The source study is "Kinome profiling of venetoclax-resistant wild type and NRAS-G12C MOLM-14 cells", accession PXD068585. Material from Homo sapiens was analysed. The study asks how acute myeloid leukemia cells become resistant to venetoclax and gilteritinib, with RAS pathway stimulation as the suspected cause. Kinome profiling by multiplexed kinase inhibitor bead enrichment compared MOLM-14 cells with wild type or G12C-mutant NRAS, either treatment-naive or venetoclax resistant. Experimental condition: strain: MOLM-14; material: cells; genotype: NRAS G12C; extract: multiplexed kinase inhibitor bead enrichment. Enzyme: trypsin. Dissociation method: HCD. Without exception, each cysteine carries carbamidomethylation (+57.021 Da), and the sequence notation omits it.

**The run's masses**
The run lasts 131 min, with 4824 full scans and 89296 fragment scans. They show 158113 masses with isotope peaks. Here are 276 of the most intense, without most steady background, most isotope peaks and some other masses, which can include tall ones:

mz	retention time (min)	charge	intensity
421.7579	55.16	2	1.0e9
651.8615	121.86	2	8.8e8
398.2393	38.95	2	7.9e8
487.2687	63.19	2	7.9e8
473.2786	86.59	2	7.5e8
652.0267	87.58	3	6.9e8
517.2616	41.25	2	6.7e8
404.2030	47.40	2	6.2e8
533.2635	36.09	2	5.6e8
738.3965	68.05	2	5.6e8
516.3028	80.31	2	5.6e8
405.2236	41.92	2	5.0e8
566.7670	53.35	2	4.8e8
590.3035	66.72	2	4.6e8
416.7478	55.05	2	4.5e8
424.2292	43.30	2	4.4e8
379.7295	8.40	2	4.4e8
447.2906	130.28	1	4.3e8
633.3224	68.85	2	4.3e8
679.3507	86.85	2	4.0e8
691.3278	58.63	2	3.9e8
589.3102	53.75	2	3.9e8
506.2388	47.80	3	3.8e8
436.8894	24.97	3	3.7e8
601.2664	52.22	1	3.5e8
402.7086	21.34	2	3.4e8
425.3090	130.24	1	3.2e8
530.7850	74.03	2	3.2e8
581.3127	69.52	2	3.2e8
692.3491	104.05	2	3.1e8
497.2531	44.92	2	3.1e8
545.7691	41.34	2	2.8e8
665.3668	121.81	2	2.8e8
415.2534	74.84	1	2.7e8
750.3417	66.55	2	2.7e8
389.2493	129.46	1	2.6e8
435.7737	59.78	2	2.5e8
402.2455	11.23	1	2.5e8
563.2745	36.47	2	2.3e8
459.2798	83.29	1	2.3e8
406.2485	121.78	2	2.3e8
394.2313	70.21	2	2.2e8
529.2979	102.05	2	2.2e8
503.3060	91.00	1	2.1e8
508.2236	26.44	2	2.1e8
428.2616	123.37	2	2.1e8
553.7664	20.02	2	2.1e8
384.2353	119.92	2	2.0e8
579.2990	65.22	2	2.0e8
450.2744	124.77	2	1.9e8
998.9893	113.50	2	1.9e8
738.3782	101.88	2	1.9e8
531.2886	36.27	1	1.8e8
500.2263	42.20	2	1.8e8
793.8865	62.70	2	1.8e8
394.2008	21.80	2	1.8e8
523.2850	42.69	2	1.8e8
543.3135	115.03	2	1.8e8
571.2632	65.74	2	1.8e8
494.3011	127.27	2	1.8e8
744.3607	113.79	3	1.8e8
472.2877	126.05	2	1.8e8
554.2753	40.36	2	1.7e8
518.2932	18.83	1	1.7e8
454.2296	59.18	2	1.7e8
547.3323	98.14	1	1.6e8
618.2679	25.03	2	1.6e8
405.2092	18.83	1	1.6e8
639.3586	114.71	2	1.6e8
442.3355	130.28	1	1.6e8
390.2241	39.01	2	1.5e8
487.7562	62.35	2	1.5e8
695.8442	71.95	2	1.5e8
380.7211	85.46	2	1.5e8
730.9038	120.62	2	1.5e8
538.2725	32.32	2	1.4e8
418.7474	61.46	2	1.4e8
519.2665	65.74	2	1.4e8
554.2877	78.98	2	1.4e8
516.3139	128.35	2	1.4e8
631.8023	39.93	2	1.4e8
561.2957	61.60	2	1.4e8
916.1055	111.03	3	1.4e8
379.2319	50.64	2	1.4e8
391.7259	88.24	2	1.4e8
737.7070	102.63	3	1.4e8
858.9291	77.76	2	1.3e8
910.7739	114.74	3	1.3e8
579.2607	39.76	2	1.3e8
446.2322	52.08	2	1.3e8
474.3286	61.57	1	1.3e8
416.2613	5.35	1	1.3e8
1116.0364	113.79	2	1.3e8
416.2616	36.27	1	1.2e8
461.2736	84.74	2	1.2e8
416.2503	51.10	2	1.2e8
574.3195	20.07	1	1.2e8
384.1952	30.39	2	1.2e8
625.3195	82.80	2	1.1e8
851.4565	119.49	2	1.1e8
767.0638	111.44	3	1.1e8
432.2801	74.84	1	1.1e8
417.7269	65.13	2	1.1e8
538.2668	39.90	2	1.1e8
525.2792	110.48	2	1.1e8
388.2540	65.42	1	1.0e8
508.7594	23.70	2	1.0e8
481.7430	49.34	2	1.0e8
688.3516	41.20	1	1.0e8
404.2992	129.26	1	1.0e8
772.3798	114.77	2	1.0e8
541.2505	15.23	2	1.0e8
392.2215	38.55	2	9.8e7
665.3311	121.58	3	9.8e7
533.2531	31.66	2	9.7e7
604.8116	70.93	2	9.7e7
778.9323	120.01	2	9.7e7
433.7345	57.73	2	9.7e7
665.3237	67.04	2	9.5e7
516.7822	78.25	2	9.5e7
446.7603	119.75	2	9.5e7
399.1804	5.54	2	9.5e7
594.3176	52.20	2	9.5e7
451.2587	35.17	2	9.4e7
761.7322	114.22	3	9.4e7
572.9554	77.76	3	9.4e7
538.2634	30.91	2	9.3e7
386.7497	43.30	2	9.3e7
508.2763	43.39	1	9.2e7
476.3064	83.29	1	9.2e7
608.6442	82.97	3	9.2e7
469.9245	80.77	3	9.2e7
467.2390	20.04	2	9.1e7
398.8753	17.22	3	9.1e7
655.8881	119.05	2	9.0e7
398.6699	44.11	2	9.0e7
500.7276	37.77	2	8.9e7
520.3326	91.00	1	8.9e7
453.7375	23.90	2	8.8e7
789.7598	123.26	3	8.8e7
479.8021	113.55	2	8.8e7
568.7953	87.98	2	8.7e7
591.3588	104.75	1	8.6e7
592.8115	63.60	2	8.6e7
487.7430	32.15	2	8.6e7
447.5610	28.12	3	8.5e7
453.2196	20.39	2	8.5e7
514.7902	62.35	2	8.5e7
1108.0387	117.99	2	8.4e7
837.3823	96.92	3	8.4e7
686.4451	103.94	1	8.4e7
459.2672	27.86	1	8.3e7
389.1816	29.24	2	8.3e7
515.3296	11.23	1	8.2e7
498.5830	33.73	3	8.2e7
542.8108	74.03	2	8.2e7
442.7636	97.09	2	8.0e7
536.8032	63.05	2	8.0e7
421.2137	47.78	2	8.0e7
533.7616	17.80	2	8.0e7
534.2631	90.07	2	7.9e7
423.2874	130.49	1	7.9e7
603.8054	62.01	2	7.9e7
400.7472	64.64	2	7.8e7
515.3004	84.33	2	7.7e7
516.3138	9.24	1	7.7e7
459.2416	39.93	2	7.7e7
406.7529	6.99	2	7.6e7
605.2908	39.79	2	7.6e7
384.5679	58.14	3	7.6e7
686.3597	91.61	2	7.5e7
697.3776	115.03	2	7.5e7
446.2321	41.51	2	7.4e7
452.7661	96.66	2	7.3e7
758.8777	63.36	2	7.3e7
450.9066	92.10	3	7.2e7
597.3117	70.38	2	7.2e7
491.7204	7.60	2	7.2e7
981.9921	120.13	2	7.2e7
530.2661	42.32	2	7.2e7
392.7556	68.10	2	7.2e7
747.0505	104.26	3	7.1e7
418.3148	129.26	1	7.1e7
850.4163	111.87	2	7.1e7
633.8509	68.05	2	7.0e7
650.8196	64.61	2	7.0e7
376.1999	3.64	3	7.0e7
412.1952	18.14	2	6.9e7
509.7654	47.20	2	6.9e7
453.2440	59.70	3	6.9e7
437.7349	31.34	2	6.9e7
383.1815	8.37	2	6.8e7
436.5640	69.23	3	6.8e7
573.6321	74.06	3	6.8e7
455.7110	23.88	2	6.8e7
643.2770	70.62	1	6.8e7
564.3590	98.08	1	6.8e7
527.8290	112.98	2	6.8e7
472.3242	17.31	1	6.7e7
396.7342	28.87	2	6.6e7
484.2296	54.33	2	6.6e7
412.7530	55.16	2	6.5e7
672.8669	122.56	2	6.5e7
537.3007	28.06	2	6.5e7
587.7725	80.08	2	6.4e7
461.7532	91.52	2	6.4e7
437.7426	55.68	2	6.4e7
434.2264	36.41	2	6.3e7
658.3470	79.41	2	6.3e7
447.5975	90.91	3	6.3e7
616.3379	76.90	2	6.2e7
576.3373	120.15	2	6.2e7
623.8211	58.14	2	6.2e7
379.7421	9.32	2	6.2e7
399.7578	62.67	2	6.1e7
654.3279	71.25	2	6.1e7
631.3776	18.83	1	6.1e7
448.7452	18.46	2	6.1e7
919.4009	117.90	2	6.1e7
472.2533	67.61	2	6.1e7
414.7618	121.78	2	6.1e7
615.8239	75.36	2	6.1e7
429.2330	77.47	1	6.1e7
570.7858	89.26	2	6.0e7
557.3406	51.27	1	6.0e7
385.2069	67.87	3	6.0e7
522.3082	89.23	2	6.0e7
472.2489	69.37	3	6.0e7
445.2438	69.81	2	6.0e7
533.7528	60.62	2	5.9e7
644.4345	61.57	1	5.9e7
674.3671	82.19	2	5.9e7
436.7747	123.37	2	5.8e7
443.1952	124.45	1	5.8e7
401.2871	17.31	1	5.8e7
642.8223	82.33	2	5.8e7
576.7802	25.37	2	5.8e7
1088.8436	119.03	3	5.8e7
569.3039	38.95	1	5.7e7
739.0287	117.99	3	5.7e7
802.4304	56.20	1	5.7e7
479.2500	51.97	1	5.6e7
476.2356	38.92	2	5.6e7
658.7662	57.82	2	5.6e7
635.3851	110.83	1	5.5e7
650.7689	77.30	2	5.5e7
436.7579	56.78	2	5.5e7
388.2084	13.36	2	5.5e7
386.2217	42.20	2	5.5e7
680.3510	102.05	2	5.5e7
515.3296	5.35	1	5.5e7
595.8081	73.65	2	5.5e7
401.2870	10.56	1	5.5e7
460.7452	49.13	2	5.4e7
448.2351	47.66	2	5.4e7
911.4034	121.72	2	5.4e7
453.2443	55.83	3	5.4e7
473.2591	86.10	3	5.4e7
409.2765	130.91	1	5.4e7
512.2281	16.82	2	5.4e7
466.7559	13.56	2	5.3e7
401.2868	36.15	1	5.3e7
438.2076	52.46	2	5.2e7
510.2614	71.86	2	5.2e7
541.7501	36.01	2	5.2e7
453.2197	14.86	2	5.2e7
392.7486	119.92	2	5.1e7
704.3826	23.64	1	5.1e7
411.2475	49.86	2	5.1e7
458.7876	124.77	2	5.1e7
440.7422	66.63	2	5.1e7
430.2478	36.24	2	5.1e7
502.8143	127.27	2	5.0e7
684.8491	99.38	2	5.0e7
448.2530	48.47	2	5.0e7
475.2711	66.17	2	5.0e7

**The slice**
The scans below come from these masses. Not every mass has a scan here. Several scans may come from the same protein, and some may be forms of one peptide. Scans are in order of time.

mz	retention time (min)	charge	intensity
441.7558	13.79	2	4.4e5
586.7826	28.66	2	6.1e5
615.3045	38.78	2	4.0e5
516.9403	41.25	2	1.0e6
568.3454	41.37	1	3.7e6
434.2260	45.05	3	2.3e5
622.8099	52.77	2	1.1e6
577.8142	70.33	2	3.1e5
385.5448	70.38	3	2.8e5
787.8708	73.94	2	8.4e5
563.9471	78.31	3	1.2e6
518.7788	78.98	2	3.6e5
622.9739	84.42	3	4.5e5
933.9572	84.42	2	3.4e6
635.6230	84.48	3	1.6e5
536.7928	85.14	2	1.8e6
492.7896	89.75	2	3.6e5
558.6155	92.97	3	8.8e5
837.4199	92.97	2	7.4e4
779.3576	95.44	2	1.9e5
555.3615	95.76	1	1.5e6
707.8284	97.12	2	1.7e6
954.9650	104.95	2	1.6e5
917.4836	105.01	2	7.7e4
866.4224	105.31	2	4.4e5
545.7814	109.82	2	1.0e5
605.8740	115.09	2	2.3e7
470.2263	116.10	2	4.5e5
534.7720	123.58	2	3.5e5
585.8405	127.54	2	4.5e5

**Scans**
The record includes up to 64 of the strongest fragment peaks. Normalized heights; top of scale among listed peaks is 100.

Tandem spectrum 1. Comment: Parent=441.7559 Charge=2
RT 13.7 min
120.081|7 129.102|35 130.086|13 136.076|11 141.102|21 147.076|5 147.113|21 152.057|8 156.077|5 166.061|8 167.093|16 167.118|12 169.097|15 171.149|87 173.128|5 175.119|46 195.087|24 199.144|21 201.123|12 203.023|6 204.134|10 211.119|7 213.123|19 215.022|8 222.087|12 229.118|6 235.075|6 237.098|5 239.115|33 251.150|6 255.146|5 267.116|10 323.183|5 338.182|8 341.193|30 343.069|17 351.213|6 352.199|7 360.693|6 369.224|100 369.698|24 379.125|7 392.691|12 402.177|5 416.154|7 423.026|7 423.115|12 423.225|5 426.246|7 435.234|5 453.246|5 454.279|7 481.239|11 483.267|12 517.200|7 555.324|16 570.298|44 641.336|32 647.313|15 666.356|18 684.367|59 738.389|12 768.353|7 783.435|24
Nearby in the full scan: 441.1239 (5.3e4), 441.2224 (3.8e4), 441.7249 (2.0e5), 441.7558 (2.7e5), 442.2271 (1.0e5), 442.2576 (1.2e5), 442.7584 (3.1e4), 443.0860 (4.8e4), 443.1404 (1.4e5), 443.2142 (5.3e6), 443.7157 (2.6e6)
First choice: VVETLHGK
ID confidence: firm
Not ruled out: none
Source protein: Amidophosphoribosyltransferase (PPAT, Q06203)
What each peak is:
129.102 → y1-H2O
130.086 → y1-NH3
147.113 → y1
171.149 → a2
199.144 → b2
204.134 → y2
323.183 → y3-H2O
341.193 → y3
352.199 → internal TLH
454.279 → y4
481.239 → internal ETLH
555.324 → y5
666.356 → y6-H2O
684.367 → y6
783.435 → y7

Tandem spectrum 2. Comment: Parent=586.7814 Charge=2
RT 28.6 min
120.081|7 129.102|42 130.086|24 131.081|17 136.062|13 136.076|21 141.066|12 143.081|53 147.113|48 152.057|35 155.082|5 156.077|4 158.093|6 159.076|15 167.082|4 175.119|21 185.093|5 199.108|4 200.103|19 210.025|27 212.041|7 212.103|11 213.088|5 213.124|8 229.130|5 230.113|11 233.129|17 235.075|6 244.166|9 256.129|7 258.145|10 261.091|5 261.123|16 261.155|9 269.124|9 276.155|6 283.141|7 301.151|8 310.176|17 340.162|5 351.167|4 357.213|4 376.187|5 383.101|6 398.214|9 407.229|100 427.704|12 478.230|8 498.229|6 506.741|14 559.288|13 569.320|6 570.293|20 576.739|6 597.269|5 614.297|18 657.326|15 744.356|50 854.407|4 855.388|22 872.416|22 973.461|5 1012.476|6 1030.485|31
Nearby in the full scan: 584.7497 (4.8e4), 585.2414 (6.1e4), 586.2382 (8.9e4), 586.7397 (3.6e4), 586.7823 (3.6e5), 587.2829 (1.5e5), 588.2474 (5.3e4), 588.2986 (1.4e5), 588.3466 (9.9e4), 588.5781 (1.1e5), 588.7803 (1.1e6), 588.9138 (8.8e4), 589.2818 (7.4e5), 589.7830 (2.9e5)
First choice: AAGTQSSYPYK
ID confidence: firm
Not ruled out: none
Source protein: Ribokinase (RBKS, Q9H477)
What each peak is:
129.102 → y1-H2O
130.086 → y1-NH3
131.081 → internal GT-CO
136.076 → imm Y
141.066 → internal GT-H2O
143.081 → b2
147.113 → y1
159.076 → internal GT
200.103 → b3
212.103 → internal TQ-H2O
230.113 → internal TQ
233.129 → internal YP-CO
261.123 → internal YP
283.141 → b4-H2O
301.151 → b4
310.176 → y2
407.229 → y3
427.704 → y7-H2O++
478.230 → y8-H2O++
498.229 → b6-H2O
506.741 → y9-H2O++
570.293 → y4
657.326 → y5
744.356 → y6
854.407 → y7-H2O
855.388 → y7-NH3
872.416 → y7
973.461 → y8
1012.476 → y9-H2O
1030.485 → y9

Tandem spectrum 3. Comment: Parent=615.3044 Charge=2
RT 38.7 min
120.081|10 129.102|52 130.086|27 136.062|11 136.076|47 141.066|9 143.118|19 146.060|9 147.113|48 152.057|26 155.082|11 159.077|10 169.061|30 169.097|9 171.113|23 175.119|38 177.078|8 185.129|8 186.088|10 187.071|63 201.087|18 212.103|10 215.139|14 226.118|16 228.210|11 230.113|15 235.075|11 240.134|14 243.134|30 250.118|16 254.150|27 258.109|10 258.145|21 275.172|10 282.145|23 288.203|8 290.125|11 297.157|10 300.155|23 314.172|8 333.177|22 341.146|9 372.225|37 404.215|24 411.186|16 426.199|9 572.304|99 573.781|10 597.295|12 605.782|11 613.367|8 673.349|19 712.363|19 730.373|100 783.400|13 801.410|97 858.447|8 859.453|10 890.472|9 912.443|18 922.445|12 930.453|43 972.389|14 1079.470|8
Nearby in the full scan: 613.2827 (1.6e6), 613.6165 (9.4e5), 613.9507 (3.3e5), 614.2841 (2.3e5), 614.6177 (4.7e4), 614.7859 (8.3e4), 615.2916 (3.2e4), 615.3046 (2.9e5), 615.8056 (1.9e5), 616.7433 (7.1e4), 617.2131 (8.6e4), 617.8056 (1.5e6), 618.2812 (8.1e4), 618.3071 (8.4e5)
First choice: EGLEAGTPAAGEK
ID confidence: firm
Not ruled out: none
Source protein: Mediator of RNA polymerase II transcription subunit 24 (MED24, O75448)
What each peak is:
129.102 → y1-H2O
130.086 → y1-NH3
143.118 → internal GL-CO
147.113 → y1
159.077 → a2
169.061 → b2-H2O
169.097 → internal PA
171.113 → internal GL
187.071 → b2
201.087 → internal EA
212.103 → internal AGT-H2O
215.139 → internal LE-CO
230.113 → internal AGT
240.134 → internal PAA
243.134 → internal LE
258.109 → internal EAG
258.145 → y2-H2O
282.145 → b3-H2O
297.157 → internal PAAG
300.155 → b3
314.172 → internal LEA
333.177 → y3
404.215 → y4
411.186 → b4-H2O
426.199 → internal PAAGE
572.304 → y6
673.349 → y7
712.363 → y8-H2O
730.373 → y8
783.400 → y9-H2O
801.410 → y9
912.443 → y10-H2O
930.453 → y10

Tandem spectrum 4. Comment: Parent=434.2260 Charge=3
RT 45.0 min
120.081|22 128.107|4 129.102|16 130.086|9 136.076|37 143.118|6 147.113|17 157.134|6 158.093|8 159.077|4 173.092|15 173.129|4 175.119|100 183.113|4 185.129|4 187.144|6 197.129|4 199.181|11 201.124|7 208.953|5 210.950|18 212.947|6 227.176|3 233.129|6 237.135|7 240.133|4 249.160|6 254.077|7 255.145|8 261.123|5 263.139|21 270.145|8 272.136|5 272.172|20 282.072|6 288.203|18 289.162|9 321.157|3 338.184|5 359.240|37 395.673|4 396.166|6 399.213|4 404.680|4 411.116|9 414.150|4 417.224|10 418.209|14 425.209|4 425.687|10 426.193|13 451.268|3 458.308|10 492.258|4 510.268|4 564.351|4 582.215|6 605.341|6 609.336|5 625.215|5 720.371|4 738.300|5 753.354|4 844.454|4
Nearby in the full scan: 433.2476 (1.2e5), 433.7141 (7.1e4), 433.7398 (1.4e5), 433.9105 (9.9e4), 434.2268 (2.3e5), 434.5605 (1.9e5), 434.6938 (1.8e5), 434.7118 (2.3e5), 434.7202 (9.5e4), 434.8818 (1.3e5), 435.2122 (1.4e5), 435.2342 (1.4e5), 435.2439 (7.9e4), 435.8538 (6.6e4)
First choice: VHTTAADGLYPR
ID confidence: firm
Not ruled out: none
Source protein: Transcription factor Sp9 (SP9, P0CG40)
What each peak is:
136.076 → imm Y
158.093 → y1-NH3
175.119 → y1
237.135 → b2
255.145 → y2-NH3
272.172 → y2
338.184 → b3
417.224 → y3-H2O
418.209 → y3-NH3
492.258 → b5-H2O
510.268 → b5
605.341 → y5
720.371 → y6
753.354 → b8

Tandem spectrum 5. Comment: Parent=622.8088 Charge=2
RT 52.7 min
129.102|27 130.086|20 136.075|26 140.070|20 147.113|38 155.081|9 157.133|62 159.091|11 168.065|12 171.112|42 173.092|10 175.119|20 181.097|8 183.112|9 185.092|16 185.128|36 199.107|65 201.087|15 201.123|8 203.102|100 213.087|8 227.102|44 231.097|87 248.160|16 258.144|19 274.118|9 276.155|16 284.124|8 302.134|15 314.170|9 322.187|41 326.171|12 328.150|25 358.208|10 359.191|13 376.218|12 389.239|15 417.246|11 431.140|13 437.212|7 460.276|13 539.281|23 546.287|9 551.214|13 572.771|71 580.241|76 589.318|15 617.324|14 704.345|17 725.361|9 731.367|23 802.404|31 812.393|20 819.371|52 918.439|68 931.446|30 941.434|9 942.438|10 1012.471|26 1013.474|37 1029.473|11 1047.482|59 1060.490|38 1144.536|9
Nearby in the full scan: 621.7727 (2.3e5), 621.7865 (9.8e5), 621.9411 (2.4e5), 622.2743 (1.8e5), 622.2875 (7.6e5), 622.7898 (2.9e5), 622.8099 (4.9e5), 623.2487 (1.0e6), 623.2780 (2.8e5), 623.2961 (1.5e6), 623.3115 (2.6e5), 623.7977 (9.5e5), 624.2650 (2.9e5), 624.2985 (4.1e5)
First choice: ALEEANAELER
ID confidence: firm
Not ruled out: none
Source protein: Keratin, type I cytoskeletal 28 (KRT28, Q7Z3Y7) (or a close relative), a common contaminant
What each peak is:
157.133 → a2
175.119 → y1
185.128 → b2
314.170 → b3
417.246 → y3
546.287 → y4
617.324 → y5
731.367 → y6
802.404 → y7
931.446 → y8
1060.490 → y9
Apparently also in the isolation window: TPEVDDEALEK (2+), giving y1 147.113, b2 199.107, y2 276.155, b3 328.150, y3 389.239, y4 460.276, y5 589.318, y6 704.345, y7 819.371, y8 918.439, y9 1047.482, y10 1144.536

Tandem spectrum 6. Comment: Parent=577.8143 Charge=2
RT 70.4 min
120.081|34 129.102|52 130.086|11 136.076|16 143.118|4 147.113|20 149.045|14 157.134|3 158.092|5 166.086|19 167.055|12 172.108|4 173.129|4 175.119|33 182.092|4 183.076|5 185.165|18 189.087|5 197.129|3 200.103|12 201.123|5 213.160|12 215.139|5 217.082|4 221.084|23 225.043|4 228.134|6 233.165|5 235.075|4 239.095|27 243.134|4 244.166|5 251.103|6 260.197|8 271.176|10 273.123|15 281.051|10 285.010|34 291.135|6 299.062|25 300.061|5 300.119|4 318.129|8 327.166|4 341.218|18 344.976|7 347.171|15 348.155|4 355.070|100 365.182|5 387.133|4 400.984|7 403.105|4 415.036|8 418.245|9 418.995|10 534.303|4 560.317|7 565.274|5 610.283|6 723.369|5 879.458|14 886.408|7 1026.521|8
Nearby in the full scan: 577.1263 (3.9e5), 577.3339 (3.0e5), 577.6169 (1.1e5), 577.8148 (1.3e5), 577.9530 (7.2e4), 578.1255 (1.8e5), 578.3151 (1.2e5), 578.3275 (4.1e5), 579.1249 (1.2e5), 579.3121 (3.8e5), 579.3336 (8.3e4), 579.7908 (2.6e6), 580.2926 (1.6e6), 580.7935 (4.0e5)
First choice: KFGVLSDNFK
ID confidence: good
Not ruled out: none
Source protein: Amidophosphoribosyltransferase (PPAT, Q06203)
What each peak is:
120.081 → imm F
129.102 → y1-H2O
130.086 → y1-NH3
147.113 → y1
610.283 → y5
723.369 → y6
879.458 → y8
1026.521 → y9

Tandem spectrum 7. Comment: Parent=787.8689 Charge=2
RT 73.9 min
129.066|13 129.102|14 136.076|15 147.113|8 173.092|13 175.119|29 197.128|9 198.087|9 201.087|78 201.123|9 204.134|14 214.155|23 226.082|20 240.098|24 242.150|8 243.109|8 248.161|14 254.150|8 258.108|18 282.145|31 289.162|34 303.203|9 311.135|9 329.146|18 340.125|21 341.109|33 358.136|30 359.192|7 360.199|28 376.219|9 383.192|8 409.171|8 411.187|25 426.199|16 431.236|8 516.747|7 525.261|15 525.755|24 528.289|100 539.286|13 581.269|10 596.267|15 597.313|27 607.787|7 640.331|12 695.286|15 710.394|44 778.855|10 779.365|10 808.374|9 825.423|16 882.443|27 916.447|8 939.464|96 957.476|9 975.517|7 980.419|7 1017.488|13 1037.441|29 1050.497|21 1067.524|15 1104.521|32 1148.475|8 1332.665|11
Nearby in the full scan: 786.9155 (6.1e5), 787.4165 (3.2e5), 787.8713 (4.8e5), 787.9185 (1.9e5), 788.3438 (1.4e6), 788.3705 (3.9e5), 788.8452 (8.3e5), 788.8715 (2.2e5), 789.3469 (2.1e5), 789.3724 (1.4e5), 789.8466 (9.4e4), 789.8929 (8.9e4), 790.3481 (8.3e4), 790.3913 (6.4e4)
First choice: QNDISTEFTYQTK
ID confidence: firm
Not ruled out: none
Source protein: Ribokinase (RBKS, Q9H477)
What each peak is:
129.102 → y1-H2O
136.076 → imm Y
147.113 → y1
226.082 → b2-NH3
243.109 → b2
248.161 → y2
340.125 → b3-H2O
341.109 → b3-NH3
358.136 → b3
359.192 → y3-NH3
376.219 → y3
539.286 → y4
640.331 → y5
779.365 → p-NH3++
916.447 → y7
1017.488 → y8
1104.521 → y9

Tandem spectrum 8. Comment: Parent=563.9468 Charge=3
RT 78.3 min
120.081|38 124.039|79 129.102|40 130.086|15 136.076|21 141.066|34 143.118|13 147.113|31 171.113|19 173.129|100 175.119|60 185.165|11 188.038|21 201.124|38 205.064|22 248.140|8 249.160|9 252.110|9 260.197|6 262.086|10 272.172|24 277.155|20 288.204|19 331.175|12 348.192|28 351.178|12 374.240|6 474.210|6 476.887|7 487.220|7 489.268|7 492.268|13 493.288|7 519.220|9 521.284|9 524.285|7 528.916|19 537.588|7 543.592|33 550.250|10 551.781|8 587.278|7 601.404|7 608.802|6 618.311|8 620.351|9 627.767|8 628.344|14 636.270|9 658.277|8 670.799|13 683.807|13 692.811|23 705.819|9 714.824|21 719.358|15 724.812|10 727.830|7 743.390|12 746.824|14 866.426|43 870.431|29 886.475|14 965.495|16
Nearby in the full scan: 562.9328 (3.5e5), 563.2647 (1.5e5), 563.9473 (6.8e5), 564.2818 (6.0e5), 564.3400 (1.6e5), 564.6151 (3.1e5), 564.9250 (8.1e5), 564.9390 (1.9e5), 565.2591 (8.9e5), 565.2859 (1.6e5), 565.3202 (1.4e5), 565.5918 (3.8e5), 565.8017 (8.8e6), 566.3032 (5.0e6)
First choice: GM(ox)GLVNHVFTEDNLK
ID confidence: firm
Not ruled out: none
Source protein: Amidophosphoribosyltransferase (PPAT, Q06203)
What each peak is:
120.081 → imm F
129.102 → y1-H2O
130.086 → y1-NH3
141.066 → b2-CH4SO
147.113 → y1
205.064 → b2
260.197 → y2
262.086 → b3
348.192 → internal VFT
351.178 → y6-H2O++
374.240 → y3
489.268 → y4
524.285 → b6-CH4SO
551.781 → y9++
608.802 → y10++
618.311 → y5
719.358 → y6
743.390 → y13++
866.426 → y7
965.495 → y8

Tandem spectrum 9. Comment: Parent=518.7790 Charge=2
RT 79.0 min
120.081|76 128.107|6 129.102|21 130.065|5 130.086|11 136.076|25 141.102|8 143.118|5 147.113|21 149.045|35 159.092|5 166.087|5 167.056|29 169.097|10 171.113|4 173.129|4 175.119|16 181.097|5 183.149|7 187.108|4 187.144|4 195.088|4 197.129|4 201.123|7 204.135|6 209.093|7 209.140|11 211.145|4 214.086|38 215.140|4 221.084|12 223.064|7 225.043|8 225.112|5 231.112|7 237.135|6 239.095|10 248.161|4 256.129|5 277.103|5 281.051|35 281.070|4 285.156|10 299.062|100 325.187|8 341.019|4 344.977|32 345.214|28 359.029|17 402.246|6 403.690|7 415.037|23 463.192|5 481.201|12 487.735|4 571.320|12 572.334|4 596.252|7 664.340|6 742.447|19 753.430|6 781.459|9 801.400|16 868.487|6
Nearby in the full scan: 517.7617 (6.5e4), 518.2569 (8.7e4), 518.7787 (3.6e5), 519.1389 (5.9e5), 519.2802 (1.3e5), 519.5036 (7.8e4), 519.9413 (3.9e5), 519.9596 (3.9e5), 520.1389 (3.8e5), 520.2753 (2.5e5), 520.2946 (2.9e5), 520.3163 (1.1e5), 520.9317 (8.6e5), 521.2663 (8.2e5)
First choice: FM(ox)GINIPTK
ID confidence: good
Not ruled out: none
Source protein: Amidophosphoribosyltransferase (PPAT, Q06203)
What each peak is:
120.081 → imm F
129.102 → y1-H2O
130.086 → y1-NH3
147.113 → y1
231.112 → b2-CH4SO
248.161 → y2
277.103 → b2-H2O
345.214 → y3
742.447 → y7

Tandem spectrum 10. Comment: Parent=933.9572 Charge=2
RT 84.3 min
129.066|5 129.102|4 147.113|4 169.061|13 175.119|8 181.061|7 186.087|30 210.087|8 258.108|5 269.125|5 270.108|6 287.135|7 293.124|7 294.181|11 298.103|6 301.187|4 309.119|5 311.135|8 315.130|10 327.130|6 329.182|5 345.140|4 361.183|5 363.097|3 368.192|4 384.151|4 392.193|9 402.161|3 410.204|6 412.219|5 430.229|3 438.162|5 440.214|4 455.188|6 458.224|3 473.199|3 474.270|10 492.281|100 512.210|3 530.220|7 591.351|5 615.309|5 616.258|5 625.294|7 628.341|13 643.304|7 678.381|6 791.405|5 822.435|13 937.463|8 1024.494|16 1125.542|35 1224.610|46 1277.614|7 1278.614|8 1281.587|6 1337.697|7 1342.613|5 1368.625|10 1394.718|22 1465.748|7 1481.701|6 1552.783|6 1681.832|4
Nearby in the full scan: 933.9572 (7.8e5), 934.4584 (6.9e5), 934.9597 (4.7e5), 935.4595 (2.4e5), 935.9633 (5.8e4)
First choice: GQESAGIVTSDGSSVPTFK
ID confidence: firm
Not ruled out: none
Source protein: Amidophosphoribosyltransferase (PPAT, Q06203)
What each peak is:
129.066 → internal AG
129.102 → y1-H2O
147.113 → y1
169.061 → b2-NH3
186.087 → b2
258.108 → internal QE
287.135 → a3
294.181 → y2
298.103 → b3-NH3
315.130 → b3
327.130 → internal QES-H2O
329.182 → internal SAGI
345.140 → internal QES
384.151 → b4-H2O
402.161 → b4
455.188 → b5-H2O
473.199 → b5
474.270 → y4-H2O
492.281 → y4
512.210 → b6-H2O
530.220 → b6
591.351 → y5
615.309 → a7
625.294 → b7-H2O
643.304 → b7
678.381 → y6
822.435 → y8
937.463 → y9
1024.494 → y10
1125.542 → y11
1224.610 → y12
1337.697 → y13
1394.718 → y14
1465.748 → y15
1552.783 → y16
1681.832 → y17

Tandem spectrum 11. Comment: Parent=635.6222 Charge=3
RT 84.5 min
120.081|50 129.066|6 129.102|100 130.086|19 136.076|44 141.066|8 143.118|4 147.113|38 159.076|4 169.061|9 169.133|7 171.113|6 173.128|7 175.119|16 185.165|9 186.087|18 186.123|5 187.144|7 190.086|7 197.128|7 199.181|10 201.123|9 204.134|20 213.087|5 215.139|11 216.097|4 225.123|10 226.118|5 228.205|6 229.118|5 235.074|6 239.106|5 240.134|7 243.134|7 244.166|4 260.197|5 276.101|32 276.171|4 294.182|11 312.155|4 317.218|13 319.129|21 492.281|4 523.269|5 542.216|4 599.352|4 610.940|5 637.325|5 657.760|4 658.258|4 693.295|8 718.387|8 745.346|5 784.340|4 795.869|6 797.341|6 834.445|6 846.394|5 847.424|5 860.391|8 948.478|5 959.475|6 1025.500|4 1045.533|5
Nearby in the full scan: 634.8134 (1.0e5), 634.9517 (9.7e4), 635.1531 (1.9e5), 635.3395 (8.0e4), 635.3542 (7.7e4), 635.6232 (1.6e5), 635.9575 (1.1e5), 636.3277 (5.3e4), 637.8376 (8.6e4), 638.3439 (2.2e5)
First choice: GQESAGIVTSDGSSVPTFK, carrying a calcium ion in place of two protons (+37.947 Da) at an undetermined site
ID confidence: tentative
Not ruled out: none
Source protein: Amidophosphoribosyltransferase (PPAT, Q06203), if the peptide is right
What each peak is:
120.081 → imm F
129.102 → y1-H2O
130.086 → y1-NH3
147.113 → y1
169.061 → b2-NH3
186.087 → b2
216.097 → internal SAG
276.171 → y2-H2O
294.182 → y2
492.281 → y4
795.869 → y16++
860.391 → y17++

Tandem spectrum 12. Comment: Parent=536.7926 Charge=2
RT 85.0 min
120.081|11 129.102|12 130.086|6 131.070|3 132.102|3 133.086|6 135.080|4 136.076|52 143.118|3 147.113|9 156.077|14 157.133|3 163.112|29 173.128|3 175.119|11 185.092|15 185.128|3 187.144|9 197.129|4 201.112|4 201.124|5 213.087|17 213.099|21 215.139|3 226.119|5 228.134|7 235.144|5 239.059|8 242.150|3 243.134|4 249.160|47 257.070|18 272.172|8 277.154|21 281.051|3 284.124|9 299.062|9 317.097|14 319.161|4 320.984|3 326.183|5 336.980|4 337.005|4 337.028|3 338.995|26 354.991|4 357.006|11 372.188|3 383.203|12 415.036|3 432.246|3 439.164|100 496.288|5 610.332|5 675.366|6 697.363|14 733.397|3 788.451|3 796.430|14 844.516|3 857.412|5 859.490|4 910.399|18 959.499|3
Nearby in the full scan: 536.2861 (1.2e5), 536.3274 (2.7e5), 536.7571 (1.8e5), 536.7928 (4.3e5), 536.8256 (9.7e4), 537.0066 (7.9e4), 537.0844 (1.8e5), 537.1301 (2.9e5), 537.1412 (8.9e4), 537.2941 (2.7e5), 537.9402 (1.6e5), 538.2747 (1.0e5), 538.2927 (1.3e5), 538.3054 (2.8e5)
First choice: LYVSNLGIGH
ID confidence: firm
Not ruled out: none
Source protein: Amidophosphoribosyltransferase (PPAT, Q06203)
What each peak is:
136.076 → imm Y
156.077 → y1
213.099 → y2
228.134 → internal GIG
249.160 → a2
277.154 → b2
326.183 → y3
372.188 → internal SNLG
383.203 → y4
496.288 → y5
610.332 → y6
697.363 → y7
796.430 → y8
959.499 → y9

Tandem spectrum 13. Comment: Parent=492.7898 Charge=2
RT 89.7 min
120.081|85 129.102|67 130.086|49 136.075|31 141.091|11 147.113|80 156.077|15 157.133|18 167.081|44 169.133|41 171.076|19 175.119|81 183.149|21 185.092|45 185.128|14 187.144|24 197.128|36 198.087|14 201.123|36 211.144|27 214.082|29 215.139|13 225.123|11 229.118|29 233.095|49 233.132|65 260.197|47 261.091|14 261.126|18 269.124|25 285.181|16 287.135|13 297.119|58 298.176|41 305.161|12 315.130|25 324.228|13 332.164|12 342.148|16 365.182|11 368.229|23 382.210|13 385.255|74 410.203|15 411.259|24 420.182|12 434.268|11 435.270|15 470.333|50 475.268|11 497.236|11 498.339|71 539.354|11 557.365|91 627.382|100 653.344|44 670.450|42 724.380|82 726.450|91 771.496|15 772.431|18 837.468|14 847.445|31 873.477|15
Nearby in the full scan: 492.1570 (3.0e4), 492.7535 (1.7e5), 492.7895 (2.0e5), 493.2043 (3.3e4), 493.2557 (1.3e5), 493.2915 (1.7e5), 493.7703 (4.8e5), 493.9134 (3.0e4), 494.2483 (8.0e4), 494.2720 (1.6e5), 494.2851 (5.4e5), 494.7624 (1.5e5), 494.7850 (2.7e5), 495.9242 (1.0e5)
First choice: (ac)-GNTISPIIK
ID confidence: good
Not ruled out: none
Source protein: Amidophosphoribosyltransferase (PPAT, Q06203)
What each peak is:
129.102 → y1-H2O
130.086 → y1-NH3
147.113 → y1
214.082 → b2
260.197 → y2
287.135 → a3
297.119 → b3-H2O
298.176 → internal ISP
315.130 → b3
324.228 → internal PII
410.203 → b4-H2O
411.259 → internal ISPI
434.268 → y8-H2O++
470.333 → y4
497.236 → b5-H2O
539.354 → y5-H2O
557.365 → y5
670.450 → y6
771.496 → y7

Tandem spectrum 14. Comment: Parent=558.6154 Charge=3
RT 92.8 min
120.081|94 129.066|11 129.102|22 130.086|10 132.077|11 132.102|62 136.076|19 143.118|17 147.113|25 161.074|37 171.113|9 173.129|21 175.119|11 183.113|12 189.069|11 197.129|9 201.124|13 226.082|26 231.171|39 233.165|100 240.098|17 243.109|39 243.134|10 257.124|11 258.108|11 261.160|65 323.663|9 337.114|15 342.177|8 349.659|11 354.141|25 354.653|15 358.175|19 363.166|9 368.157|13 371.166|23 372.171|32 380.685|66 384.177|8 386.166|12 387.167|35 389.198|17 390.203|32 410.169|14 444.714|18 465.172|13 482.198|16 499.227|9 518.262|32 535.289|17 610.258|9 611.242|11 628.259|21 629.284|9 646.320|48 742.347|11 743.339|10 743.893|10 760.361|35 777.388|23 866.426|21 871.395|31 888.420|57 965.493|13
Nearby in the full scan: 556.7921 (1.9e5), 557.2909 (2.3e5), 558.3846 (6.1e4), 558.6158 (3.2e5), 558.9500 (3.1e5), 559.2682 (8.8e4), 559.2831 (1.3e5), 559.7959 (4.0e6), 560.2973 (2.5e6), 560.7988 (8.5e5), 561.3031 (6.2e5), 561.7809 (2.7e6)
Compared with scan 8, the neutral mass is about 15.99 Da lighter. The peaks in common include that scan's y1, y7 and y8. Moved by the same mass: that scan's b2 to 189.069.
First choice: GMGLVNHVFTEDNLK
ID confidence: good
Not ruled out: none
Source protein: Amidophosphoribosyltransferase (PPAT, Q06203)
What each peak is:
120.081 → imm F
129.102 → y1-H2O
130.086 → y1-NH3
147.113 → y1
161.074 → a2
189.069 → b2
866.426 → y7
965.493 → y8

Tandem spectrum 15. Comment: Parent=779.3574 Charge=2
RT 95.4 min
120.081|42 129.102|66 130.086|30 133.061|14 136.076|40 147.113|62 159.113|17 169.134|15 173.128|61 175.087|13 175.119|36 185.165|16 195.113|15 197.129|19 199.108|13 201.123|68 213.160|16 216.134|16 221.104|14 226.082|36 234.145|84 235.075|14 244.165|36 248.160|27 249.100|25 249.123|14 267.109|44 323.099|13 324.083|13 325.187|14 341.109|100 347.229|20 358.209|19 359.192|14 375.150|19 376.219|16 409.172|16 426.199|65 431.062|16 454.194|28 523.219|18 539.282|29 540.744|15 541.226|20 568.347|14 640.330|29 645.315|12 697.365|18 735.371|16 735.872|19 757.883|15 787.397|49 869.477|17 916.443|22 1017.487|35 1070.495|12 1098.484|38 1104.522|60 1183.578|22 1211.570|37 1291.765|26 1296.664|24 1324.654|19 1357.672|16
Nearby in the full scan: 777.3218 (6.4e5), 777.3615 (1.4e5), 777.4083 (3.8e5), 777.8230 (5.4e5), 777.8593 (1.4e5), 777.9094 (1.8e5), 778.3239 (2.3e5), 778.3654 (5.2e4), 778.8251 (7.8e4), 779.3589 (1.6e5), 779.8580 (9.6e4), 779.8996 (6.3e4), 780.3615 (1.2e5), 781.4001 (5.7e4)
Against scan 7, this peptide measures about 17.02 Da lighter. The peaks in common include scan 7's y1, y2, y3, y4, y5, y7, y8 and y9. Moved by the same mass: that scan's b2 to 226.082, b3 to 341.109.
First choice: (pyro)-QNDISTEFTYQTK
ID confidence: firm
Not ruled out: none
Source protein: Ribokinase (RBKS, Q9H477)
What each peak is:
120.081 → imm F
129.102 → y1-H2O
130.086 → y1-NH3
136.076 → imm Y
147.113 → y1
226.082 → b2
248.160 → y2
323.099 → b3-H2O
324.083 → b3-NH3
341.109 → b3
358.209 → y3-H2O
359.192 → y3-NH3
376.219 → y3
426.199 → a4
454.194 → b4
523.219 → b5-H2O
539.282 → y4
541.226 → b5
640.330 → y5
787.397 → y6
916.443 → y7
1017.487 → y8
1104.522 → y9

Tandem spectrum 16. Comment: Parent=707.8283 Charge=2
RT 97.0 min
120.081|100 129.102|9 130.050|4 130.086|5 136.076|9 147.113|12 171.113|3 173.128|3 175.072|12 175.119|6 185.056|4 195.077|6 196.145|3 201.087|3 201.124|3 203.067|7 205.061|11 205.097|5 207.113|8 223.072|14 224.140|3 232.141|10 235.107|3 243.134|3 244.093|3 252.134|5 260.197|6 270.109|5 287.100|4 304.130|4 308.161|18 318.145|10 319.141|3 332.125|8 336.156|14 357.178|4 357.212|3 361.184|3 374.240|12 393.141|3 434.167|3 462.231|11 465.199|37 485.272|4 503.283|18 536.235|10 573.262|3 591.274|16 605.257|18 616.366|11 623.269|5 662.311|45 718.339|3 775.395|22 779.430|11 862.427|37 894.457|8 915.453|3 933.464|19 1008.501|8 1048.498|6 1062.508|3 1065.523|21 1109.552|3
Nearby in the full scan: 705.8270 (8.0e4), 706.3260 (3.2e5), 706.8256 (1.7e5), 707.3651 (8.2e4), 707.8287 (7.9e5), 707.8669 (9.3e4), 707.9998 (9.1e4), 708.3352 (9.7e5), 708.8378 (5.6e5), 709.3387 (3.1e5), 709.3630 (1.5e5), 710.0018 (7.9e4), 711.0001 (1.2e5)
First choice: DSFGNDYIENLK
ID confidence: firm
Not ruled out: none
Source protein: Ribokinase (RBKS, Q9H477)
What each peak is:
120.081 → imm F
129.102 → y1-H2O
130.086 → y1-NH3
136.076 → imm Y
147.113 → y1
175.072 → a2
185.056 → b2-H2O
203.067 → b2
260.197 → y2
287.100 → internal GND
319.141 → internal FGN
332.125 → b3-H2O
357.178 → internal IEN
357.212 → y3-NH3
374.240 → y3
393.141 → internal NDY
434.167 → internal FGND
485.272 → y4-H2O
503.283 → y4
616.366 → y5
779.430 → y6
894.457 → y7
1008.501 → y8
1048.498 → y9-NH3
1065.523 → y9

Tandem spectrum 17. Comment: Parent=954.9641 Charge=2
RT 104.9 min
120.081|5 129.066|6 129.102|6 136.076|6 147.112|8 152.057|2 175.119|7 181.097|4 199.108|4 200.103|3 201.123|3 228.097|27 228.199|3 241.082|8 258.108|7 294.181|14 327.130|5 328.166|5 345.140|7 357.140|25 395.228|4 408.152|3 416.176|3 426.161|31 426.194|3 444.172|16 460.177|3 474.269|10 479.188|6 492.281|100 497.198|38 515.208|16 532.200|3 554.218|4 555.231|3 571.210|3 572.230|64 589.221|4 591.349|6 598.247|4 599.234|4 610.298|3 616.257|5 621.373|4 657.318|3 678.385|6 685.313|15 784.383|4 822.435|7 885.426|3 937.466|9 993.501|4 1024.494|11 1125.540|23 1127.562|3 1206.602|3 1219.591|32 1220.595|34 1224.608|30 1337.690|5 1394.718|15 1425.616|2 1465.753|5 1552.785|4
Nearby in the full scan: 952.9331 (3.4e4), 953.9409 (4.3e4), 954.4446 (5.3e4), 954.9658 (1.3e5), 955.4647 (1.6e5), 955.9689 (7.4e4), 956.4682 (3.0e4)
Compared with scan 10, this peptide measures about 42.01 Da heavier. Shared peaks include scan 10's y9, y10, y11, y12, y13, y14, y15 and y16. Moved by the same mass: scan 10's b2 to 228.097, b3 to 357.140, b4 to 444.172, b5 to 515.208, b6 to 572.230.
First choice: (ac)-GQESAGIVTSDGSSVPTFK
ID confidence: good
Not ruled out: none
Source protein: Amidophosphoribosyltransferase (PPAT, Q06203)
What each peak is:
120.081 → imm F
129.066 → internal AG
129.102 → y1-H2O
147.112 → y1
181.097 → internal PT-H2O
199.108 → internal PT
200.103 → a2
201.123 → internal VT
228.097 → b2
258.108 → internal QE
294.181 → y2
327.130 → internal QES-H2O
345.140 → internal QES
357.140 → b3
395.228 → y3
416.176 → a4
426.161 → b4-H2O
444.172 → b4
474.269 → y4-H2O
492.281 → y4
497.198 → b5-H2O
515.208 → b5
554.218 → b6-H2O
572.230 → b6
591.349 → y5
657.318 → a7
678.385 → y6
685.313 → b7
784.383 → b8
822.435 → y8
885.426 → b9
937.466 → y9
1024.494 → y10
1125.540 → y11
1206.602 → y12-H2O
1224.608 → y12
1337.690 → y13
1394.718 → y14
1465.753 → y15
1552.785 → y16

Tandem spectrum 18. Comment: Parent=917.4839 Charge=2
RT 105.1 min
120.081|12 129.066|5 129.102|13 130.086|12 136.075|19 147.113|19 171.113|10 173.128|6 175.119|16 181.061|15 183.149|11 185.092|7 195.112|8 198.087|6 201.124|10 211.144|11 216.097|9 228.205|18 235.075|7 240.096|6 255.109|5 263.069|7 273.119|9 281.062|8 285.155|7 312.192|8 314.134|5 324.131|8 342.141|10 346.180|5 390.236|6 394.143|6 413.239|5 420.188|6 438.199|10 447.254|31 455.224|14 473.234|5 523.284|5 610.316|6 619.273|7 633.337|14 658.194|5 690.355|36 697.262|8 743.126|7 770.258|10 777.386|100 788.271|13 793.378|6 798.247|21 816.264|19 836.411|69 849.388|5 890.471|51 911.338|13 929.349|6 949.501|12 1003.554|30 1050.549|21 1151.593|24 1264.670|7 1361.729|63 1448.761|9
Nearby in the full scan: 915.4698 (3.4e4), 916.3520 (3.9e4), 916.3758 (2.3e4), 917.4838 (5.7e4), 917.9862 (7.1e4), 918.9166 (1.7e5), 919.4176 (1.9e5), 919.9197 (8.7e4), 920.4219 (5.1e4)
First choice: IGNTSPLTTLPESSAFAK
ID confidence: firm
Not ruled out: none
Source protein: Transcription factor Sp9 (SP9, P0CG40)
What each peak is:
120.081 → imm F
129.102 → y1-H2O
130.086 → y1-NH3
147.113 → y1
171.113 → b2
201.124 → y2-NH3
255.109 → internal GNT-H2O
273.119 → internal GNT
285.155 → b3
312.192 → internal PLT
314.134 → internal PES
413.239 → internal PLTT
455.224 → b5-H2O
473.234 → b5
523.284 → y5
610.316 → y6
619.273 → internal PESSAF
836.411 → y8
949.501 → y9
1050.549 → y10
1151.593 → y11
1264.670 → y12
1361.729 → y13
1448.761 → y14

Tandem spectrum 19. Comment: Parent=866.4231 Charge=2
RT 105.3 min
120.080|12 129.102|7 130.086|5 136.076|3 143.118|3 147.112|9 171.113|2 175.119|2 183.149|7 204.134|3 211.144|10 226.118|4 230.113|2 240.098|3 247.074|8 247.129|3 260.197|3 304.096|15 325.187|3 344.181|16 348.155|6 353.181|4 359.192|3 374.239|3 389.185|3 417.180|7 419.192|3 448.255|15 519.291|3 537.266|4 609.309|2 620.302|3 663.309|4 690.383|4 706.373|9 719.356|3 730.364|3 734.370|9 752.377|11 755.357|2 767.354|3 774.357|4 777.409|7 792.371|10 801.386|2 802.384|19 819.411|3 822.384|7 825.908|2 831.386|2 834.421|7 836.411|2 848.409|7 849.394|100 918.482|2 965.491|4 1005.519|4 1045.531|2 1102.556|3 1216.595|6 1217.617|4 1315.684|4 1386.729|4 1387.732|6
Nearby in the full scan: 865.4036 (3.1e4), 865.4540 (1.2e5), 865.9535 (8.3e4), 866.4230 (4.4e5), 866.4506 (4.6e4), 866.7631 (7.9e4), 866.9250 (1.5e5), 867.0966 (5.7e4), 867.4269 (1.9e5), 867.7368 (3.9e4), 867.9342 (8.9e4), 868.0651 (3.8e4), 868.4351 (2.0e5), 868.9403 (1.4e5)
Relative to scan 8, this peptide measures about 42.01 Da heavier. The peaks in common include scan 8's y1, y2, y3, y6 and y8. Moved by the same mass: that scan's b2 to 247.074, b3 to 304.096.
First choice: (ac)-GM(ox)GLVNHVFTEDNLK
ID confidence: good
Not ruled out: none
Source protein: Amidophosphoribosyltransferase (PPAT, Q06203)
What each peak is:
120.080 → imm F
129.102 → y1-H2O
130.086 → y1-NH3
143.118 → internal GL-CO
147.112 → y1
171.113 → internal GL
240.098 → b3-CH4SO
247.074 → b2
260.197 → y2
304.096 → b3
353.181 → b4-CH4SO
374.239 → y3
389.185 → a4
417.180 → b4
719.356 → y6
767.354 → b7
834.421 → p-CH4SO++
848.409 → b8-H2O
849.394 → b8-NH3
965.491 → y8
1102.556 → y9
1216.595 → y10

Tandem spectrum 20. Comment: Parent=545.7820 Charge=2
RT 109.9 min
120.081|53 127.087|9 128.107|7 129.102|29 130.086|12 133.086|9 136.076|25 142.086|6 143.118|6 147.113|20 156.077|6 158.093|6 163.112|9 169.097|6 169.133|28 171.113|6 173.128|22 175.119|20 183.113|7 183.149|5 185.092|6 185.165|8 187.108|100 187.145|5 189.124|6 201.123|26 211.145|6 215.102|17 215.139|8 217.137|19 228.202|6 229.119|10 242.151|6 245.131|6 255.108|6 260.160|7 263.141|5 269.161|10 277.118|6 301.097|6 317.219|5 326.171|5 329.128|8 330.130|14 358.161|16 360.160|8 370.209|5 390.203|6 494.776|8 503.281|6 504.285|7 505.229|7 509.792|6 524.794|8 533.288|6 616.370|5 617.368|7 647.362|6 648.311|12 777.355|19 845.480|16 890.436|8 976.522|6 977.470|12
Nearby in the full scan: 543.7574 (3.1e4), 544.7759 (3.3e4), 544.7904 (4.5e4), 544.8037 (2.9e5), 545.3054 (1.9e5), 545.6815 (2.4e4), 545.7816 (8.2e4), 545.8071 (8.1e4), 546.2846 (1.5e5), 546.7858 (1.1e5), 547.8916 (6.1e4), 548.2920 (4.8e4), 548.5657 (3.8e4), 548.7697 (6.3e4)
First choice: LSLEDMLNR
ID confidence: firm
Not ruled out: none
Source protein: Ribokinase (RBKS, Q9H477)
What each peak is:
158.093 → y1-NH3
173.128 → a2
175.119 → y1
183.113 → b2-H2O
201.123 → b2
533.288 → y4
648.311 → y5
777.355 → y6
890.436 → y7
977.470 → y8

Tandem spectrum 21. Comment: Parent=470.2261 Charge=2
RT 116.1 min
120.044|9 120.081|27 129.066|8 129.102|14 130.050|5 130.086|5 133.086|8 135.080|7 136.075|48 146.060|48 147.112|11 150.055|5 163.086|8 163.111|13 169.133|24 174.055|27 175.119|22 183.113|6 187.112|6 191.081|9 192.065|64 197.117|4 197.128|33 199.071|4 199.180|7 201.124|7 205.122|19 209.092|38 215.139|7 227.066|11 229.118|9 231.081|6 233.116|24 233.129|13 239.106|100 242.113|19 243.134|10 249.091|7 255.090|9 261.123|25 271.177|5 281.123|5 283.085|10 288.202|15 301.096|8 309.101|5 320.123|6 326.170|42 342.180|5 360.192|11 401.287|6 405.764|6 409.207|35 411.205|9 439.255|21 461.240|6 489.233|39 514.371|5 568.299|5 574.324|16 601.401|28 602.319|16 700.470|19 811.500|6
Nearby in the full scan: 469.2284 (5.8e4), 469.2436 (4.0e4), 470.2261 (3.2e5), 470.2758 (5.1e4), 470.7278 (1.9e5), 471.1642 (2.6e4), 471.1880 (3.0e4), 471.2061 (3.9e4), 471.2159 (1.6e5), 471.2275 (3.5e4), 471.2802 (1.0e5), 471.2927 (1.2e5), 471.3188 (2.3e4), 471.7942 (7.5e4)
First choice: YPVELEW(kyn)
ID confidence: good
Not ruled out: none
Source protein: Amidophosphoribosyltransferase (PPAT, Q06203)
What each peak is:
136.075 → imm Y
191.081 → y1-H2O
209.092 → y1
233.129 → a2
261.123 → b2
320.123 → y2-H2O
342.180 → b3-H2O
360.192 → b3
461.240 → a4
489.233 → b4
574.324 → a5
602.319 → b5

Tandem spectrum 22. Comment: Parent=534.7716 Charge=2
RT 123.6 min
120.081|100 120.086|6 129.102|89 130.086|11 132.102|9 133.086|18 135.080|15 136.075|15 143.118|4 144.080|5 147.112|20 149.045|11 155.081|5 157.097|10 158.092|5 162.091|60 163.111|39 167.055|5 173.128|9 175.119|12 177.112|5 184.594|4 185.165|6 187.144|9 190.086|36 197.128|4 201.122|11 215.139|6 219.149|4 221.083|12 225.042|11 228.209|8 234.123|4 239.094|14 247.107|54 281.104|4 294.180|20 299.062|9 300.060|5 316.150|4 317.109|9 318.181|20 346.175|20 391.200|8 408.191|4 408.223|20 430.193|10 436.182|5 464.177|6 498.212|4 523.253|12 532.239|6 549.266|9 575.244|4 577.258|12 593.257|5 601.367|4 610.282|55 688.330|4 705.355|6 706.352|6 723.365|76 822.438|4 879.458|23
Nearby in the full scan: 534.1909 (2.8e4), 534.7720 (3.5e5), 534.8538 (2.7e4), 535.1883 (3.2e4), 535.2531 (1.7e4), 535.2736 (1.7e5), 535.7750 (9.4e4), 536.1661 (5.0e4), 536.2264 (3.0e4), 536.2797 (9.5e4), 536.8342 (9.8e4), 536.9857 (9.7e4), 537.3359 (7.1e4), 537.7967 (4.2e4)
Against scan 6, this peptide measures about 86.09 Da lighter. Shared peaks include scan 6's y1, y5, y6 and y8.
First choice: (ac)-FGVLSDNFK
ID confidence: good
Not ruled out: none
Source protein: Amidophosphoribosyltransferase (PPAT, Q06203)
What each peak is:
120.081 → imm F
129.102 → y1-H2O
130.086 → y1-NH3
147.112 → y1
157.097 → internal GV
162.091 → a1
173.128 → internal LS-CO
190.086 → b1
201.122 → internal LS
247.107 → b2
294.180 → y2
316.150 → internal LSD
317.109 → internal SDN
318.181 → a3
346.175 → b3
391.200 → y3-NH3
408.223 → y3
430.193 → internal LSDN
464.177 → internal SDNF
523.253 → y4
593.257 → y5-NH3
610.282 → y5
705.355 → y6-H2O
723.365 → y6
822.438 → y7
879.458 → y8

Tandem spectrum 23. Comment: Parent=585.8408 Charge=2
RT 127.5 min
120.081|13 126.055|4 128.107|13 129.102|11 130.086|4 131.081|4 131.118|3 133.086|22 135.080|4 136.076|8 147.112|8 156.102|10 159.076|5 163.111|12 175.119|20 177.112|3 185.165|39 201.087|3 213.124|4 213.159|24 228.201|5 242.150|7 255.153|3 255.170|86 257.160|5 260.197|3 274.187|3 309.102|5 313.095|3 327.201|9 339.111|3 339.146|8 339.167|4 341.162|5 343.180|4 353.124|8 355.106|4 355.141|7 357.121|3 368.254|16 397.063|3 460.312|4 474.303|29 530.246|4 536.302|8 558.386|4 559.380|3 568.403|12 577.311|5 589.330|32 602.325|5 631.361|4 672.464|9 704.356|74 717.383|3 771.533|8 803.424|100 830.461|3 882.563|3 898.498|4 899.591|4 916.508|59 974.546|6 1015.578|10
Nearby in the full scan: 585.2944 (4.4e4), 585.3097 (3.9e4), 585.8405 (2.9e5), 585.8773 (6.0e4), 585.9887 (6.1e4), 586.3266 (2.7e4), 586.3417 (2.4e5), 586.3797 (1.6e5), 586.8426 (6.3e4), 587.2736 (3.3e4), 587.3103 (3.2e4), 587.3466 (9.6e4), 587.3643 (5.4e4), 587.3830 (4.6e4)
First choice: (ac)-IVLVDDSIVR
ID confidence: good
Not ruled out: none
Source protein: Amidophosphoribosyltransferase (PPAT, Q06203)
What each peak is:
128.107 → a1
156.102 → b1
175.119 → y1
185.165 → internal VL-CO
213.159 → internal VL
255.170 → b2
257.160 → y2-NH3
274.187 → y2
368.254 → b3
474.303 → y4
589.330 → y5
704.356 → y6
803.424 → y7
898.498 → y8-H2O
916.508 → y8
1015.578 → y9

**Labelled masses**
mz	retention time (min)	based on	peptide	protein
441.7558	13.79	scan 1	VVETLHGK	PPAT
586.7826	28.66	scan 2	AAGTQSSYPYK	RBKS
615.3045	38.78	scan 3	EGLEAGTPAAGEK	MED24
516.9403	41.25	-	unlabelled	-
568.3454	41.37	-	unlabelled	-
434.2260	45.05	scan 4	VHTTAADGLYPR	SP9
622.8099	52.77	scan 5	ALEEANAELER	KRT28 (or a close relative), a contaminant
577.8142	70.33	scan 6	KFGVLSDNFK	PPAT
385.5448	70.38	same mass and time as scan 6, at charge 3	KFGVLSDNFK	PPAT
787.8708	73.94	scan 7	QNDISTEFTYQTK	RBKS
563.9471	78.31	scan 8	GM(ox)GLVNHVFTEDNLK	PPAT
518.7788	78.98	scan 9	FM(ox)GINIPTK	PPAT
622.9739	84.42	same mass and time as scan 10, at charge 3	GQESAGIVTSDGSSVPTFK	PPAT
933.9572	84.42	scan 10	GQESAGIVTSDGSSVPTFK	PPAT
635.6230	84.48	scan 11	GQESAGIVTSDGSSVPTFK plus a calcium ion in place of two protons (+37.947 Da), site not determined (only a guess)	PPAT, if the peptide is right
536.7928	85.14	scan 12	LYVSNLGIGH	PPAT
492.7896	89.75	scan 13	(ac)-GNTISPIIK	PPAT
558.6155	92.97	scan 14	GMGLVNHVFTEDNLK	PPAT
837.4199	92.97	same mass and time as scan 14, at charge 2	GMGLVNHVFTEDNLK	PPAT
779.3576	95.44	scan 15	(pyro)-QNDISTEFTYQTK	RBKS
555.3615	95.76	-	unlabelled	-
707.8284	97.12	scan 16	DSFGNDYIENLK	RBKS
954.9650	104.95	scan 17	(ac)-GQESAGIVTSDGSSVPTFK	PPAT
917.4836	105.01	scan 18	IGNTSPLTTLPESSAFAK	SP9
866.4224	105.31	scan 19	(ac)-GM(ox)GLVNHVFTEDNLK	PPAT
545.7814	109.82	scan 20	LSLEDMLNR	RBKS
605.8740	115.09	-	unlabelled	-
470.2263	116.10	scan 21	YPVELEW(kyn)	PPAT
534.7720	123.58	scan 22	(ac)-FGVLSDNFK	PPAT
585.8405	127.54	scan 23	(ac)-IVLVDDSIVR	PPAT

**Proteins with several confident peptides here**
- Scans 1, 6, 8, 9, 10, 12, 13, 14, 17, 19, 21, 22 and 23: 10 peptides of Amidophosphoribosyltransferase (PPAT, Q06203). These scans cover residues 44-62, 66-80, 82-91, 109-116, 372-381, 385-403, 427-435 and 511-517 of its 517 residues. Scan 11 may belong here too.
- Scans 2, 7, 15, 16 and 20: 4 peptides of Ribokinase (RBKS, Q9H477). These scans cover residues 78-102, 285-293 and 304-314 of its 322 residues.
- Scans 4 and 18: 2 peptides of Transcription factor Sp9 (SP9, P0CG40). These scans cover residues 27-44 and 137-148 of its 484 residues.